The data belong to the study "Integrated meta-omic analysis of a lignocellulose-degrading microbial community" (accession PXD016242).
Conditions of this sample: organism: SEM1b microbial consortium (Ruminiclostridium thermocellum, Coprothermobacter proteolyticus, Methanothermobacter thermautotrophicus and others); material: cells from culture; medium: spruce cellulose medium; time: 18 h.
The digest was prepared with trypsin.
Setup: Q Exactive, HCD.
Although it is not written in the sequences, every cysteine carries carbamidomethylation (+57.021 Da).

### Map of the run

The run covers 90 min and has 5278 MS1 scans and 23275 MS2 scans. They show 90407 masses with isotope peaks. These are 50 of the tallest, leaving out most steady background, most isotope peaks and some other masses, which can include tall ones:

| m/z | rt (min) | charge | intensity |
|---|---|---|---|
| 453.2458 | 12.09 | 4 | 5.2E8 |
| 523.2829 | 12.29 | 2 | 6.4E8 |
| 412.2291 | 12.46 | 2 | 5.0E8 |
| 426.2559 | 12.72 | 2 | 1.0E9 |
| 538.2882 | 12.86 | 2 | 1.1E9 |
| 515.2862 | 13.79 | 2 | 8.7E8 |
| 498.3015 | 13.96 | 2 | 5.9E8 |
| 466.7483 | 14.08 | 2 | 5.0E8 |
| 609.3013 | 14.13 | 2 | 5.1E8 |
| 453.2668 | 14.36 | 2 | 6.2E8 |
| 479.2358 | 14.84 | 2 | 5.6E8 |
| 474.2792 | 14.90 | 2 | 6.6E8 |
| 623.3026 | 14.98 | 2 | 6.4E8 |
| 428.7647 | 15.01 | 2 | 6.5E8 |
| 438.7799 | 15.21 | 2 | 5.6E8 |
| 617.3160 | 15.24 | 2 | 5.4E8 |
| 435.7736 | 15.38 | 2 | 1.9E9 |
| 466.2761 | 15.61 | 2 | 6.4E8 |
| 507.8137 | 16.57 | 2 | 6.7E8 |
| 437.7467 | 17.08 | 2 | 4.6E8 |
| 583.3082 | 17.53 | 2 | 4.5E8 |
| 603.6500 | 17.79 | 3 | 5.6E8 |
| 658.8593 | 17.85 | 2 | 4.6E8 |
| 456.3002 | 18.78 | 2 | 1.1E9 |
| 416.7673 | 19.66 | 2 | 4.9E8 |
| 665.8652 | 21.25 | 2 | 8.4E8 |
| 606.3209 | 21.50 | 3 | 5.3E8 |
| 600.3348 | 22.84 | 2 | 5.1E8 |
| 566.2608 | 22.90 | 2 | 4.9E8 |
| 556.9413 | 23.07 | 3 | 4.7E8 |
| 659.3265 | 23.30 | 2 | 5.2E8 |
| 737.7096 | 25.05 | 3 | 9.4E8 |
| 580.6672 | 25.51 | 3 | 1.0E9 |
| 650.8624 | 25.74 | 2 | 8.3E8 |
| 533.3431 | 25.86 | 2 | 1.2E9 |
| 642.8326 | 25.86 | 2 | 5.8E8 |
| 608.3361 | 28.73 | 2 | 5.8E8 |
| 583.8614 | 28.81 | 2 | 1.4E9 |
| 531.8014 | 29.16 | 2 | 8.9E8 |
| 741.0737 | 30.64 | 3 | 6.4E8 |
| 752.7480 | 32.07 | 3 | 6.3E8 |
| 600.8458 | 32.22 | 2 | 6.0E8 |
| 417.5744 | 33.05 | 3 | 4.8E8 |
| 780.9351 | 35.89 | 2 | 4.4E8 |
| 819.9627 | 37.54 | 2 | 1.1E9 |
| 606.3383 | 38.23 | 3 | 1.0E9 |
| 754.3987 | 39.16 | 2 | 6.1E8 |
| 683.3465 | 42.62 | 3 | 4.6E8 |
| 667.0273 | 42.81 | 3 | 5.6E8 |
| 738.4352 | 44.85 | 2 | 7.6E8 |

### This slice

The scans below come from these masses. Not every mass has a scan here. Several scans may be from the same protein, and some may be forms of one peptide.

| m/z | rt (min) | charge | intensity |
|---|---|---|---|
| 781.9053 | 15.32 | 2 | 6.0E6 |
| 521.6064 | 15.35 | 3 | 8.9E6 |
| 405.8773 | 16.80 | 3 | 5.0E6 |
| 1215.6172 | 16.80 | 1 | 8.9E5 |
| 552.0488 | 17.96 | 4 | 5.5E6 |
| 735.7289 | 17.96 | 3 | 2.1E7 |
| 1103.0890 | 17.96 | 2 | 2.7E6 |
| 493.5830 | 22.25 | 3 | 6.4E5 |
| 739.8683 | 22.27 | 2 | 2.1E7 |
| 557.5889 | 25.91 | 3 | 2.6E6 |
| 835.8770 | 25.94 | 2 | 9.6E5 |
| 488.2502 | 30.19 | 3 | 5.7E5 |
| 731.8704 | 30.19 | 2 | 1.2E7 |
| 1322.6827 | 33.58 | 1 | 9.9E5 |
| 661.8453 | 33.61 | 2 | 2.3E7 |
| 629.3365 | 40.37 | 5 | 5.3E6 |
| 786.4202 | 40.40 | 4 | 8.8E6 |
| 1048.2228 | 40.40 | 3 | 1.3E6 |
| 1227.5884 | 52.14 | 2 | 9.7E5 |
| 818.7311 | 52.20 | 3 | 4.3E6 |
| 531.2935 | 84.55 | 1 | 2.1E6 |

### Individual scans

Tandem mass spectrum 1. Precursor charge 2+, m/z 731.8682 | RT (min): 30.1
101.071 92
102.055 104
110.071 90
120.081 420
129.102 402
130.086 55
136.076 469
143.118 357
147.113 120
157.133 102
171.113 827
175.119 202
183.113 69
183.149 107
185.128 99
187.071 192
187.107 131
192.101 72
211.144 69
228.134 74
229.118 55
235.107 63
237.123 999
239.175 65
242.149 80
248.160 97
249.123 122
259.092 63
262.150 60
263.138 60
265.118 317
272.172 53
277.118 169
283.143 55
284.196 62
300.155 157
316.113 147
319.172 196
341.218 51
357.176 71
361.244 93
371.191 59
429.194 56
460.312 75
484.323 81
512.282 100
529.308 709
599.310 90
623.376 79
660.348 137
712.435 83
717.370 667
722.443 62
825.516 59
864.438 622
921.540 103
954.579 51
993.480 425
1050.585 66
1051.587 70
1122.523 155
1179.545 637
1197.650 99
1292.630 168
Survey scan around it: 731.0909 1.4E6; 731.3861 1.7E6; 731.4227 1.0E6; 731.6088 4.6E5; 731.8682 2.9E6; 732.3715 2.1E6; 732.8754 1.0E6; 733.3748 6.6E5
Interpretation: VALGEEFGMPIGSR, very strong, 99%
From: Hydrogenase, Fe-only (Cthe_0342, A3DCA1, Acetivibrio thermocellus)
Assignments:
- imm(E), 102.055
- imm(F), 120.081
- a2, 143.118
- int. AL-CO, 157.133
- b2, 171.113
- y1, 175.119
- int. PI-CO, 183.149
- int. AL, 185.128
- int. GE, 187.071
- int. PI, 211.144
- int. ALG, 242.149
- int. EF-CO, 249.123
- int. EE, 259.092
- y2, 262.150
- int. EF, 277.118
- b3, 284.196
- int. LGE, 300.155
- int. GEE, 316.113
- y3, 319.172
- b4, 341.218
- int. ALGE, 371.191
- int. LGEE, 429.194
- y5-NH3, 512.282
- y5, 529.308
- y6, 660.348
- y7, 717.370
- y8, 864.438
- y9, 993.480
- y10, 1122.523
- y11, 1179.545
- y12, 1292.630

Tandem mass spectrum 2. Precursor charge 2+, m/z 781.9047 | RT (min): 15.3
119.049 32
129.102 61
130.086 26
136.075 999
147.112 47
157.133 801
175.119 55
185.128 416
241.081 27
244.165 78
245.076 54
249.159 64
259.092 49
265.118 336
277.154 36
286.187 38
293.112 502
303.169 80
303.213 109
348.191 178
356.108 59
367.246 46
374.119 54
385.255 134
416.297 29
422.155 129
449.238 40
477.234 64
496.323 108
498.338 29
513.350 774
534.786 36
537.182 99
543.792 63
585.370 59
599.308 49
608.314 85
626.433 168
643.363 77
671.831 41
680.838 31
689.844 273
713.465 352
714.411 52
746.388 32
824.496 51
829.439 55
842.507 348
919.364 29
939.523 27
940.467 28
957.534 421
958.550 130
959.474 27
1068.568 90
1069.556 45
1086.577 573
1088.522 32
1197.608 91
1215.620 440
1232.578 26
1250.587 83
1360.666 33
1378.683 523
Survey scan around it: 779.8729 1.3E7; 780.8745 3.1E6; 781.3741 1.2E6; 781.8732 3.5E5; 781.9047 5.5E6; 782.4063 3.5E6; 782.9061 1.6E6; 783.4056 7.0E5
Interpretation: AIYEEDESLPIRK, very strong, 99%
From: Hydrogenase, Fe-only (Cthe_0342, A3DCA1, Acetivibrio thermocellus)
Assignments:
- y1-H2O, 129.102
- y1-NH3, 130.086
- imm(Y), 136.075
- y1, 147.112
- a2, 157.133
- b2, 185.128
- int. EE-H2O, 241.081
- int. ED, 245.076
- int. IY-CO, 249.159
- int. EE, 259.092
- int. YE-CO, 265.118
- int. IY, 277.154
- y2-NH3, 286.187
- int. YE, 293.112
- y2, 303.213
- b3, 348.191
- int. EED-H2O, 356.108
- int. PIR, 367.246
- int. EED, 374.119
- y3, 416.297
- int. YEE, 422.155
- a4, 449.238
- b4, 477.234
- y4-NH3, 496.323
- y4, 513.350
- y9-H2O²⁺, 534.786
- int. YEED, 537.182
- y9²⁺, 543.792
- y10-H2O²⁺, 599.308
- y10²⁺, 608.314
- y5, 626.433
- y11-H2O²⁺, 680.838
- y11²⁺, 689.844
- y6, 713.465
- y12²⁺, 746.388
- y7-H2O, 824.496
- y7, 842.507
- b8-H2O, 919.364
- y8-H2O, 939.523
- y8, 957.534
- y9-H2O, 1068.568
- y9-NH3, 1069.556
- y9, 1086.577
- y10-H2O, 1197.608
- y10, 1215.620
- y11-H2O, 1360.666
- y11, 1378.683

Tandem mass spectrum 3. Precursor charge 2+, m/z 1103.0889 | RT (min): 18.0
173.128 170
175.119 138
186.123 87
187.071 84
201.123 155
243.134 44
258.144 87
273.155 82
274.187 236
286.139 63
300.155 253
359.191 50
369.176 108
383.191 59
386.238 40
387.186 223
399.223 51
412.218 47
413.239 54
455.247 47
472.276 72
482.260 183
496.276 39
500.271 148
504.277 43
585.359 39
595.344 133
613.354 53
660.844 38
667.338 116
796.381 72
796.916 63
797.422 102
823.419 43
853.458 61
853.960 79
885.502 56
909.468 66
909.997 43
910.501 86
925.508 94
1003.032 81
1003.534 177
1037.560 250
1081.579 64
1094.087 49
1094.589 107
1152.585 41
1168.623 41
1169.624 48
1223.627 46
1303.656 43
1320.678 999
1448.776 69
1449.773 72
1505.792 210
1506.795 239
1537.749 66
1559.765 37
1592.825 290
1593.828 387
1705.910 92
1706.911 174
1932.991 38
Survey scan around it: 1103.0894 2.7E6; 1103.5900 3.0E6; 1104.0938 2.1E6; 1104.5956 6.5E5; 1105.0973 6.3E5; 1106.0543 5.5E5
Interpretation: TVGELLSGKPADKIEYTEVR, very strong, 99%
From: Hydrogenase, Fe-only (Cthe_0342, A3DCA1, Acetivibrio thermocellus)
Assignments:
- a2, 173.128
- y1, 175.119
- int. GK, 186.123
- int. GE, 187.071
- b2, 201.123
- int. EL, 243.134
- b3, 258.144
- int. SGK, 273.155
- y2, 274.187
- int. VGE, 286.139
- int. GEL, 300.155
- a4, 359.191
- b4-H2O, 369.176
- int. LSGK, 386.238
- b4, 387.186
- int. VGEL, 399.223
- int. KPAD, 412.218
- int. GELL, 413.239
- a5, 472.276
- b5-H2O, 482.260
- b5, 500.271
- y4, 504.277
- a6, 585.359
- b6-H2O, 595.344
- b6, 613.354
- y11²⁺, 660.844
- y5, 667.338
- y6, 796.381
- y14²⁺, 796.916
- y14²⁺ iso1, 797.422
- y15²⁺, 853.458
- y15²⁺ iso1, 853.960
- b9, 885.502
- y7, 909.468
- y16²⁺, 909.997
- y16²⁺ iso1, 910.501
- y18²⁺, 1003.032
- y18²⁺ iso1, 1003.534
- y8, 1037.560
- p-H2O²⁺, 1094.087
- p-H2O²⁺ iso1, 1094.589
- y9, 1152.585
- b12, 1168.623
- b12 iso1, 1169.624
- y10, 1223.627
- y11-NH3, 1303.656
- y11, 1320.678
- y12, 1448.776
- y12 iso1, 1449.773
- y13, 1505.792
- y13 iso1, 1506.795
- y14, 1592.825
- y14 iso1, 1593.828
- y15, 1705.910
- y15 iso1, 1706.911

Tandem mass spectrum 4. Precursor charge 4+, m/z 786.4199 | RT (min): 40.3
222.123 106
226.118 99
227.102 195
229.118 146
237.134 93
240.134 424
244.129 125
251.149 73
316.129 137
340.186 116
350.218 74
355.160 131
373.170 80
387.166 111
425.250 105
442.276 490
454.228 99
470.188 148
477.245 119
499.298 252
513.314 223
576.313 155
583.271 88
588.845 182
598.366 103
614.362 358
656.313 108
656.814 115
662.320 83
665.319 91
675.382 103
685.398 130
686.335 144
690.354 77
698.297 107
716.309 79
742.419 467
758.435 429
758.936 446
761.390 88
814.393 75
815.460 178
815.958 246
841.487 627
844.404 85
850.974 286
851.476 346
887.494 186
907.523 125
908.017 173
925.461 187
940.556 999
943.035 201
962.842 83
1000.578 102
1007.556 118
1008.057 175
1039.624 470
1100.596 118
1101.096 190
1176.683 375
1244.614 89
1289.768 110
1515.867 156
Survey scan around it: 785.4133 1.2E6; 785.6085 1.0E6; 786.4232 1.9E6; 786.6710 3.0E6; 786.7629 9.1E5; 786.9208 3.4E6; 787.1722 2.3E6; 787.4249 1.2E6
Interpretation: EKDDIDKVWEALANPELHVVVQTAPAVR, very strong, 99%
From: Hydrogenase, Fe-only (Cthe_0342, A3DCA1, Acetivibrio thermocellus)
Assignments:
- int. PE, 227.102
- int. DI, 229.118
- int. HV, 237.134
- b2-H2O, 240.134
- int. KD, 244.129
- int. LH, 251.149
- int. WE, 316.129
- int. PEL, 340.186
- int. LHV, 350.218
- b3-H2O, 355.160
- b3, 373.170
- int. WEA, 387.166
- y4-NH3, 425.250
- y4, 442.276
- int. NPEL, 454.228
- b4-H2O, 470.188
- int. PELH, 477.245
- y5, 513.314
- int. PELHV, 576.313
- b5-H2O, 583.271
- y11²⁺, 588.845
- y6, 614.362
- b11-H2O²⁺, 656.313
- b11-H2O²⁺ iso1, 656.814
- b11²⁺, 665.319
- int. PELHVV, 675.382
- b6-H2O, 698.297
- b6, 716.309
- y7, 742.419
- y14²⁺, 758.435
- y14²⁺ iso1, 758.936
- b14²⁺, 814.393
- y15²⁺, 815.460
- y15²⁺ iso1, 815.958
- y8, 841.487
- b7, 844.404
- y16²⁺, 850.974
- y16²⁺ iso1, 851.476
- y17²⁺, 907.523
- y17²⁺ iso1, 908.017
- b8-H2O, 925.461
- y9, 940.556
- y18²⁺, 943.035
- y19²⁺, 1007.556
- y19²⁺ iso1, 1008.057
- y10, 1039.624
- y20²⁺, 1100.596
- y20²⁺ iso1, 1101.096
- y11, 1176.683
- y12, 1289.768
- y14, 1515.867

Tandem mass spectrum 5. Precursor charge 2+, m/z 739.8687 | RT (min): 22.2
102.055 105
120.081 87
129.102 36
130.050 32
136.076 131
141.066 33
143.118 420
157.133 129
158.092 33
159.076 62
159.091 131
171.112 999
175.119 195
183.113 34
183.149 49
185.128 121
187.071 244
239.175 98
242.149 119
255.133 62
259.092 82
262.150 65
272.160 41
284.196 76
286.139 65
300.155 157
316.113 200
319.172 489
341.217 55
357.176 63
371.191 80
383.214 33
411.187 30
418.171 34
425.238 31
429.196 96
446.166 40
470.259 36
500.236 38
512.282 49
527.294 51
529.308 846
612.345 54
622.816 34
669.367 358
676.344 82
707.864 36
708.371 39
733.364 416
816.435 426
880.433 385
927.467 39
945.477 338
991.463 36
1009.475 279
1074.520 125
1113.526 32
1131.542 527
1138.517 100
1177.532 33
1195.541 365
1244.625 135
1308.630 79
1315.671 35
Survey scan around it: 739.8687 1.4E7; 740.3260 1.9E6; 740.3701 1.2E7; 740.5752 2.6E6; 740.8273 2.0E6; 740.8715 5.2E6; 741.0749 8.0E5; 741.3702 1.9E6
Relative to scan 1, this peptide measures about 16.00 Da heavier. The peaks in common include scan 1's b2, b3, b4, y1, y2, y3 and y5. Moved by the same mass: scan 1's y6 to 676.344, y7 to 733.364, y8 to 880.433, y9 to 1009.475, y10 to 1138.517.
Interpretation: VALGEEFGM[Oxidation]PIGSR, very strong, 99%
From: Hydrogenase, Fe-only (Cthe_0342, A3DCA1, Acetivibrio thermocellus)
Assignments:
- imm(E), 102.055
- imm(F), 120.081
- a2, 143.118
- int. AL-CO, 157.133
- y1-NH3, 158.092
- int. GE-CO, 159.076
- b2, 171.112
- y1, 175.119
- int. AL, 185.128
- int. GE, 187.071
- int. ALG, 242.149
- int. EE, 259.092
- y2, 262.150
- b3, 284.196
- int. LGE, 300.155
- int. GEE, 316.113
- y3, 319.172
- b4, 341.217
- int. ALGE, 371.191
- int. LGEE, 429.196
- b5, 470.259
- y5-NH3, 512.282
- y5, 529.308
- y6-CH4SO, 612.345
- y7-CH4SO, 669.367
- y6, 676.344
- p-CH4SO²⁺, 707.864
- p-CH4SO²⁺ iso1, 708.371
- y7, 733.364
- y8-CH4SO, 816.435
- y8, 880.433
- y9-CH4SO, 945.477
- y9-H2O, 991.463
- y9, 1009.475
- y10-CH4SO, 1074.520
- y11-CH4SO, 1131.542
- y10, 1138.517
- y11-H2O, 1177.532
- y11, 1195.541
- y12-CH4SO, 1244.625
- y12, 1308.630

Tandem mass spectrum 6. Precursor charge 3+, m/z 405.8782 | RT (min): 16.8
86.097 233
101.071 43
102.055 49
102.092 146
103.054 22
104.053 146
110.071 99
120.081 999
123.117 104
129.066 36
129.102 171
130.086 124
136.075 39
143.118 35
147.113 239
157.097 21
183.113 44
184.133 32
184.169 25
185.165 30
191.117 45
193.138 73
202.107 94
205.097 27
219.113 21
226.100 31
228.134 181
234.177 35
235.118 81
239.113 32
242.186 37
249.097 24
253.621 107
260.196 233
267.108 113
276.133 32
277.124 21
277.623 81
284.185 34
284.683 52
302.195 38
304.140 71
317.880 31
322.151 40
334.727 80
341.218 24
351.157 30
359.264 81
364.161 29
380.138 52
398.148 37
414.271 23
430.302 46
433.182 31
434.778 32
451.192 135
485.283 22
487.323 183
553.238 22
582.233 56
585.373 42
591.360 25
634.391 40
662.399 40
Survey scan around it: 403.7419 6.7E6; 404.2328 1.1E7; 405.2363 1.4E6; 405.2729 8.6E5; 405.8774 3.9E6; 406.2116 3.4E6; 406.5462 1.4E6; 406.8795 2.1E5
Interpretation: SPHEMFGAVLK, very strong, 99%
From: Hydrogenase, Fe-only (Cthe_0342, A3DCA1, Acetivibrio thermocellus)
Assignments:
- imm(L/I), 86.097
- int. GA-CO, 101.071
- imm(E), 102.055
- imm(M), 104.053
- imm(H), 110.071
- imm(F), 120.081
- int. GA, 129.066
- y1-H2O, 129.102
- y1-NH3, 130.086
- y1, 147.113
- a2, 157.097
- int. FG, 205.097
- b4²⁺, 226.100
- int. GAV, 228.134
- int. PH, 235.118
- int. HE-CO, 239.113
- y2-H2O, 242.186
- int. HE-H2O, 249.097
- y2, 260.196
- int. HE, 267.108
- int. FGA, 276.133
- b3-H2O, 304.140
- b3, 322.151
- int. GAVL, 341.218
- y3, 359.264
- int. PHE, 364.161
- int. HEM-H2O, 380.138
- int. HEM, 398.148
- y4, 430.302
- b4-H2O, 433.182
- b4, 451.192
- y5, 487.323
- b5, 582.233
- y6, 634.391

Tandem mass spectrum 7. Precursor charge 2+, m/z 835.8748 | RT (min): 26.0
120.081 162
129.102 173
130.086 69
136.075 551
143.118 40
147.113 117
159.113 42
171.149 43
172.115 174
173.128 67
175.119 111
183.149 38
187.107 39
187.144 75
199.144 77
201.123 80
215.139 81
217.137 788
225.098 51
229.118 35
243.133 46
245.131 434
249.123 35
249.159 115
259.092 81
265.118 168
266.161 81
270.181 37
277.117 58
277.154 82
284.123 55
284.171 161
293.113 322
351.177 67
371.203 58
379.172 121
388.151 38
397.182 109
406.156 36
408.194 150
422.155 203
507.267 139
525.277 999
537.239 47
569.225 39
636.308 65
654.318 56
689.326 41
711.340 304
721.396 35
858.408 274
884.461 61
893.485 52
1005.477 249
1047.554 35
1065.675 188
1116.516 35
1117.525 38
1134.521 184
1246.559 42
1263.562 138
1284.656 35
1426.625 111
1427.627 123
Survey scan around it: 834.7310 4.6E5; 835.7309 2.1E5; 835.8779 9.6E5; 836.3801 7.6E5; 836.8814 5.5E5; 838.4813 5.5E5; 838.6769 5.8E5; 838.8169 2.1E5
Interpretation: MLYEEFFGEPGSHK, strong, 90%
From: Hydrogenase, Fe-only (Cthe_0342, A3DCA1, Acetivibrio thermocellus)
Assignments:
- imm(F), 120.081
- y1-H2O, 129.102
- y1-NH3, 130.086
- imm(Y), 136.075
- y1, 147.113
- a2, 217.137
- int. SH, 225.098
- b2, 245.131
- int. EF-CO, 249.123
- int. LY-CO, 249.159
- int. EE, 259.092
- int. YE-CO, 265.118
- y2-H2O, 266.161
- int. EF, 277.117
- int. LY, 277.154
- int. GEP, 284.123
- y2, 284.171
- int. YE, 293.113
- y3, 371.203
- int. PGSH, 379.172
- b3, 408.194
- int. YEE, 422.155
- y5-H2O, 507.267
- y5, 525.277
- b4, 537.239
- int. YEEF, 569.225
- y6-H2O, 636.308
- y6, 654.318
- y7, 711.340
- y8, 858.408
- y9, 1005.477
- y10-H2O, 1116.516
- y10-H2O iso1, 1117.525
- y10, 1134.521
- y11, 1263.562
- y12, 1426.625
- y12 iso1, 1427.627

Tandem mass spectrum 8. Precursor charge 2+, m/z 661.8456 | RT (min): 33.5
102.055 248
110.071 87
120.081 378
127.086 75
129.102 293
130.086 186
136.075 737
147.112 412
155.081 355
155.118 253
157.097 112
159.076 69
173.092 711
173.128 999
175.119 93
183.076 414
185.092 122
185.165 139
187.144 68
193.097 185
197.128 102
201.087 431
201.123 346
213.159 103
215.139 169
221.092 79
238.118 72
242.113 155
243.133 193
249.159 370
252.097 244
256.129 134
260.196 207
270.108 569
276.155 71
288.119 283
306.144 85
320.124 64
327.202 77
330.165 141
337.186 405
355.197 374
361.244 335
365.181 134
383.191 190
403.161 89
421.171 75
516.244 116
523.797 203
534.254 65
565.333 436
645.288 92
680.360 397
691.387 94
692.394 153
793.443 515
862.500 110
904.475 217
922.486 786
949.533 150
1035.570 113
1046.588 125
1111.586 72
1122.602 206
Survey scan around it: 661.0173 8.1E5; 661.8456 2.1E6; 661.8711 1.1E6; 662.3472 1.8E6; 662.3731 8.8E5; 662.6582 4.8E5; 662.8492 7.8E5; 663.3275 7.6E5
Interpretation: EASIELDGFTLK, very strong, 99%
From: Hydrogenase, Fe-only (Cthe_0342, A3DCA1, Acetivibrio thermocellus)
Assignments:
- a1, 102.055
- imm(F), 120.081
- y1-H2O, 129.102
- y1-NH3, 130.086
- y1, 147.112
- int. AS, 159.076
- a2, 173.092
- int. SI-CO, 173.128
- b2-H2O, 183.076
- int. TL-CO, 187.144
- int. TL-H2O, 197.128
- b2, 201.087
- int. SI, 201.123
- int. TL, 215.139
- int. IE, 243.133
- y2, 260.196
- b3-H2O, 270.108
- b3, 288.119
- int. GFT, 306.144
- int. DGF, 320.124
- int. SIE, 330.165
- y3, 361.244
- b4-H2O, 383.191
- int. DGFT, 421.171
- y5, 565.333
- y6, 680.360
- y7, 793.443
- y8-H2O, 904.475
- y8, 922.486
- y9, 1035.570
- y10, 1122.602

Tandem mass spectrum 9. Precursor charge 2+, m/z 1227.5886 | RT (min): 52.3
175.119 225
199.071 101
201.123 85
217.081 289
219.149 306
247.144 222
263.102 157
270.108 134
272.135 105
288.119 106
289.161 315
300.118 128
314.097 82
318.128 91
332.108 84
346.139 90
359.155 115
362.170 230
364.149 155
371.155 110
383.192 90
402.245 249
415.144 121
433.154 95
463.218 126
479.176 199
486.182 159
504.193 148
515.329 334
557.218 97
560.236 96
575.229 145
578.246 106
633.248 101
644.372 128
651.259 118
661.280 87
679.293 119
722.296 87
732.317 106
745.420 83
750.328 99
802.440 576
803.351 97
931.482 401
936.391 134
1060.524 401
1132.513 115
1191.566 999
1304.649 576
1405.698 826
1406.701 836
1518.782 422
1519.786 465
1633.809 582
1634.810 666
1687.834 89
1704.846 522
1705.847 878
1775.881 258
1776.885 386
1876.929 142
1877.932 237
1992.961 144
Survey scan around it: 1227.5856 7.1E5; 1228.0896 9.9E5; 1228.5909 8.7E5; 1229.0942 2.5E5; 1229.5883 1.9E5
Interpretation: VFDTDTAADLTIMEEGTELINR, very strong, 99%
From: Hydrogenase, Fe-only (Cthe_0342, A3DCA1, Acetivibrio thermocellus)
Assignments:
- y1, 175.119
- int. DT-H2O, 199.071
- int. DT, 217.081
- a2, 219.149
- b2, 247.144
- int. FD, 263.102
- int. DTA-H2O, 270.108
- y2-NH3, 272.135
- int. DTA, 288.119
- y2, 289.161
- int. TDT-H2O, 300.118
- int. DTD-H2O, 314.097
- int. TDT, 318.128
- int. DTD, 332.108
- int. FDT-H2O, 346.139
- int. DTAA, 359.155
- b3, 362.170
- int. FDT, 364.149
- y3, 402.245
- int. DTDT, 433.154
- b4, 463.218
- int. FDTD, 479.176
- y4, 515.329
- b5-H2O, 560.236
- b5, 578.246
- y5, 644.372
- b6-H2O, 661.280
- b6, 679.293
- b7-H2O, 732.317
- y6, 745.420
- b7, 750.328
- y7, 802.440
- b8-H2O, 803.351
- y8, 931.482
- b9, 936.391
- y9, 1060.524
- b11-H2O, 1132.513
- y10, 1191.566
- y11, 1304.649
- y12, 1405.698
- y12 iso1, 1406.701
- y13, 1518.782
- y13 iso1, 1519.786
- y14, 1633.809
- y14 iso1, 1634.810
- y15, 1704.846
- y15 iso1, 1705.847
- y16, 1775.881
- y16 iso1, 1776.885
- y17, 1876.929
- y17 iso1, 1877.932

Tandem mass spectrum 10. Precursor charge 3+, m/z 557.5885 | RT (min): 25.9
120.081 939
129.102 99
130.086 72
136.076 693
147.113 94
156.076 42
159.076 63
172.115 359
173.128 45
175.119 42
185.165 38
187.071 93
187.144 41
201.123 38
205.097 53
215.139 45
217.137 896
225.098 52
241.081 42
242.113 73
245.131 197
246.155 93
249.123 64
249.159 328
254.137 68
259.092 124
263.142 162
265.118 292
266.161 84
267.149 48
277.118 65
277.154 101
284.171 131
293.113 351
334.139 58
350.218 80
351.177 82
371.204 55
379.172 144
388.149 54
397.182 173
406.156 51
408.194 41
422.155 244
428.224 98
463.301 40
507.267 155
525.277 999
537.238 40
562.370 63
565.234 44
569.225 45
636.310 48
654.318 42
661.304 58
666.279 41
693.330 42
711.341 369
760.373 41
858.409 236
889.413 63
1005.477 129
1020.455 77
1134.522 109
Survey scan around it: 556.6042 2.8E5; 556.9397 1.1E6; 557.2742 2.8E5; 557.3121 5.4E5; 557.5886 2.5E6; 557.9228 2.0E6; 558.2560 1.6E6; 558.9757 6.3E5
Same neutral mass as scan 7, in a different charge state and at about the same time. Shared peaks include scan 7's y2, y3, y5, y6, y7, y8, y9 and y10.
Interpretation: MLYEEFFGEPGSHK, very strong, 99%
From: Hydrogenase, Fe-only (Cthe_0342, A3DCA1, Acetivibrio thermocellus)
Assignments:
- imm(F), 120.081
- y1-H2O, 129.102
- y1-NH3, 130.086
- imm(Y), 136.076
- y1, 147.113
- int. GE-CO, 159.076
- int. GE, 187.071
- int. FG, 205.097
- a2, 217.137
- int. SH, 225.098
- int. EE-H2O, 241.081
- int. PGS, 242.113
- b2, 245.131
- int. EF-CO, 249.123
- int. LY-CO, 249.159
- y5-H2O²⁺, 254.137
- int. EE, 259.092
- y5²⁺, 263.142
- int. YE-CO, 265.118
- y2-H2O, 266.161
- int. EF, 277.118
- int. LY, 277.154
- y2, 284.171
- int. YE, 293.113
- int. FGE, 334.139
- y3, 371.204
- int. PGSH, 379.172
- b3, 408.194
- int. YEE, 422.155
- y4, 428.224
- y5-H2O, 507.267
- y5, 525.277
- b4, 537.238
- int. YEEF, 569.225
- y6-H2O, 636.310
- y6, 654.318
- b5, 666.279
- y7-H2O, 693.330
- y7, 711.341
- y8, 858.409
- y9, 1005.477
- y10, 1134.522

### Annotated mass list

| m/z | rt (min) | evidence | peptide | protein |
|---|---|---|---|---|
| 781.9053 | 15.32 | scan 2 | AIYEEDESLPIRK | Hydrogenase, Fe-only (A3DCA1) |
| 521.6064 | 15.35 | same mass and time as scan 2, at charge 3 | AIYEEDESLPIRK | Hydrogenase, Fe-only (A3DCA1) |
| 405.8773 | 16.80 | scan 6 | SPHEMFGAVLK | Hydrogenase, Fe-only (A3DCA1) |
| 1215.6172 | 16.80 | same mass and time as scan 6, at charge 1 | SPHEMFGAVLK | Hydrogenase, Fe-only (A3DCA1) |
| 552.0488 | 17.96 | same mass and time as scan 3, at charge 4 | TVGELLSGKPADKIEYTEVR | Hydrogenase, Fe-only (A3DCA1) |
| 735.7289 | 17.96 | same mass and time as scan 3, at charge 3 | TVGELLSGKPADKIEYTEVR | Hydrogenase, Fe-only (A3DCA1) |
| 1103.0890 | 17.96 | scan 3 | TVGELLSGKPADKIEYTEVR | Hydrogenase, Fe-only (A3DCA1) |
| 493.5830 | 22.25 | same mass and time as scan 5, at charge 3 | VALGEEFGM[Oxidation]PIGSR | Hydrogenase, Fe-only (A3DCA1) |
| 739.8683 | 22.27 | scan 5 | VALGEEFGM[Oxidation]PIGSR | Hydrogenase, Fe-only (A3DCA1) |
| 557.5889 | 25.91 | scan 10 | MLYEEFFGEPGSHK | Hydrogenase, Fe-only (A3DCA1) |
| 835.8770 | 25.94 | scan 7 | MLYEEFFGEPGSHK | Hydrogenase, Fe-only (A3DCA1) |
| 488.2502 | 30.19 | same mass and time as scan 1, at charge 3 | VALGEEFGMPIGSR | Hydrogenase, Fe-only (A3DCA1) |
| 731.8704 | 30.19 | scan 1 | VALGEEFGMPIGSR | Hydrogenase, Fe-only (A3DCA1) |
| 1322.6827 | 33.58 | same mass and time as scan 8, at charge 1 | EASIELDGFTLK | Hydrogenase, Fe-only (A3DCA1) |
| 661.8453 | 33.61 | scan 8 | EASIELDGFTLK | Hydrogenase, Fe-only (A3DCA1) |
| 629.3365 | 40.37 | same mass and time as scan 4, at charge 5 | EKDDIDKVWEALANPELHVVVQTAPAVR | Hydrogenase, Fe-only (A3DCA1) |
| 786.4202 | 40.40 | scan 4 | EKDDIDKVWEALANPELHVVVQTAPAVR | Hydrogenase, Fe-only (A3DCA1) |
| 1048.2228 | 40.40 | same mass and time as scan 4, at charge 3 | EKDDIDKVWEALANPELHVVVQTAPAVR | Hydrogenase, Fe-only (A3DCA1) |
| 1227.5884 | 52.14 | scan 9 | VFDTDTAADLTIMEEGTELINR | Hydrogenase, Fe-only (A3DCA1) |
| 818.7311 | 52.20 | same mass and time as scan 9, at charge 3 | VFDTDTAADLTIMEEGTELINR | Hydrogenase, Fe-only (A3DCA1) |
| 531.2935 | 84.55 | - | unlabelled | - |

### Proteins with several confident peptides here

- Scans 1, 2, 3, 4, 5, 6, 7, 8, 9 and 10: 8 peptides of Hydrogenase, Fe-only (Cthe_0342, A3DCA1, Acetivibrio thermocellus). These scans cover residues 208-249, 266-287, 324-334, 431-450, 457-468, 530-542 and 551-564 of its 582 residues.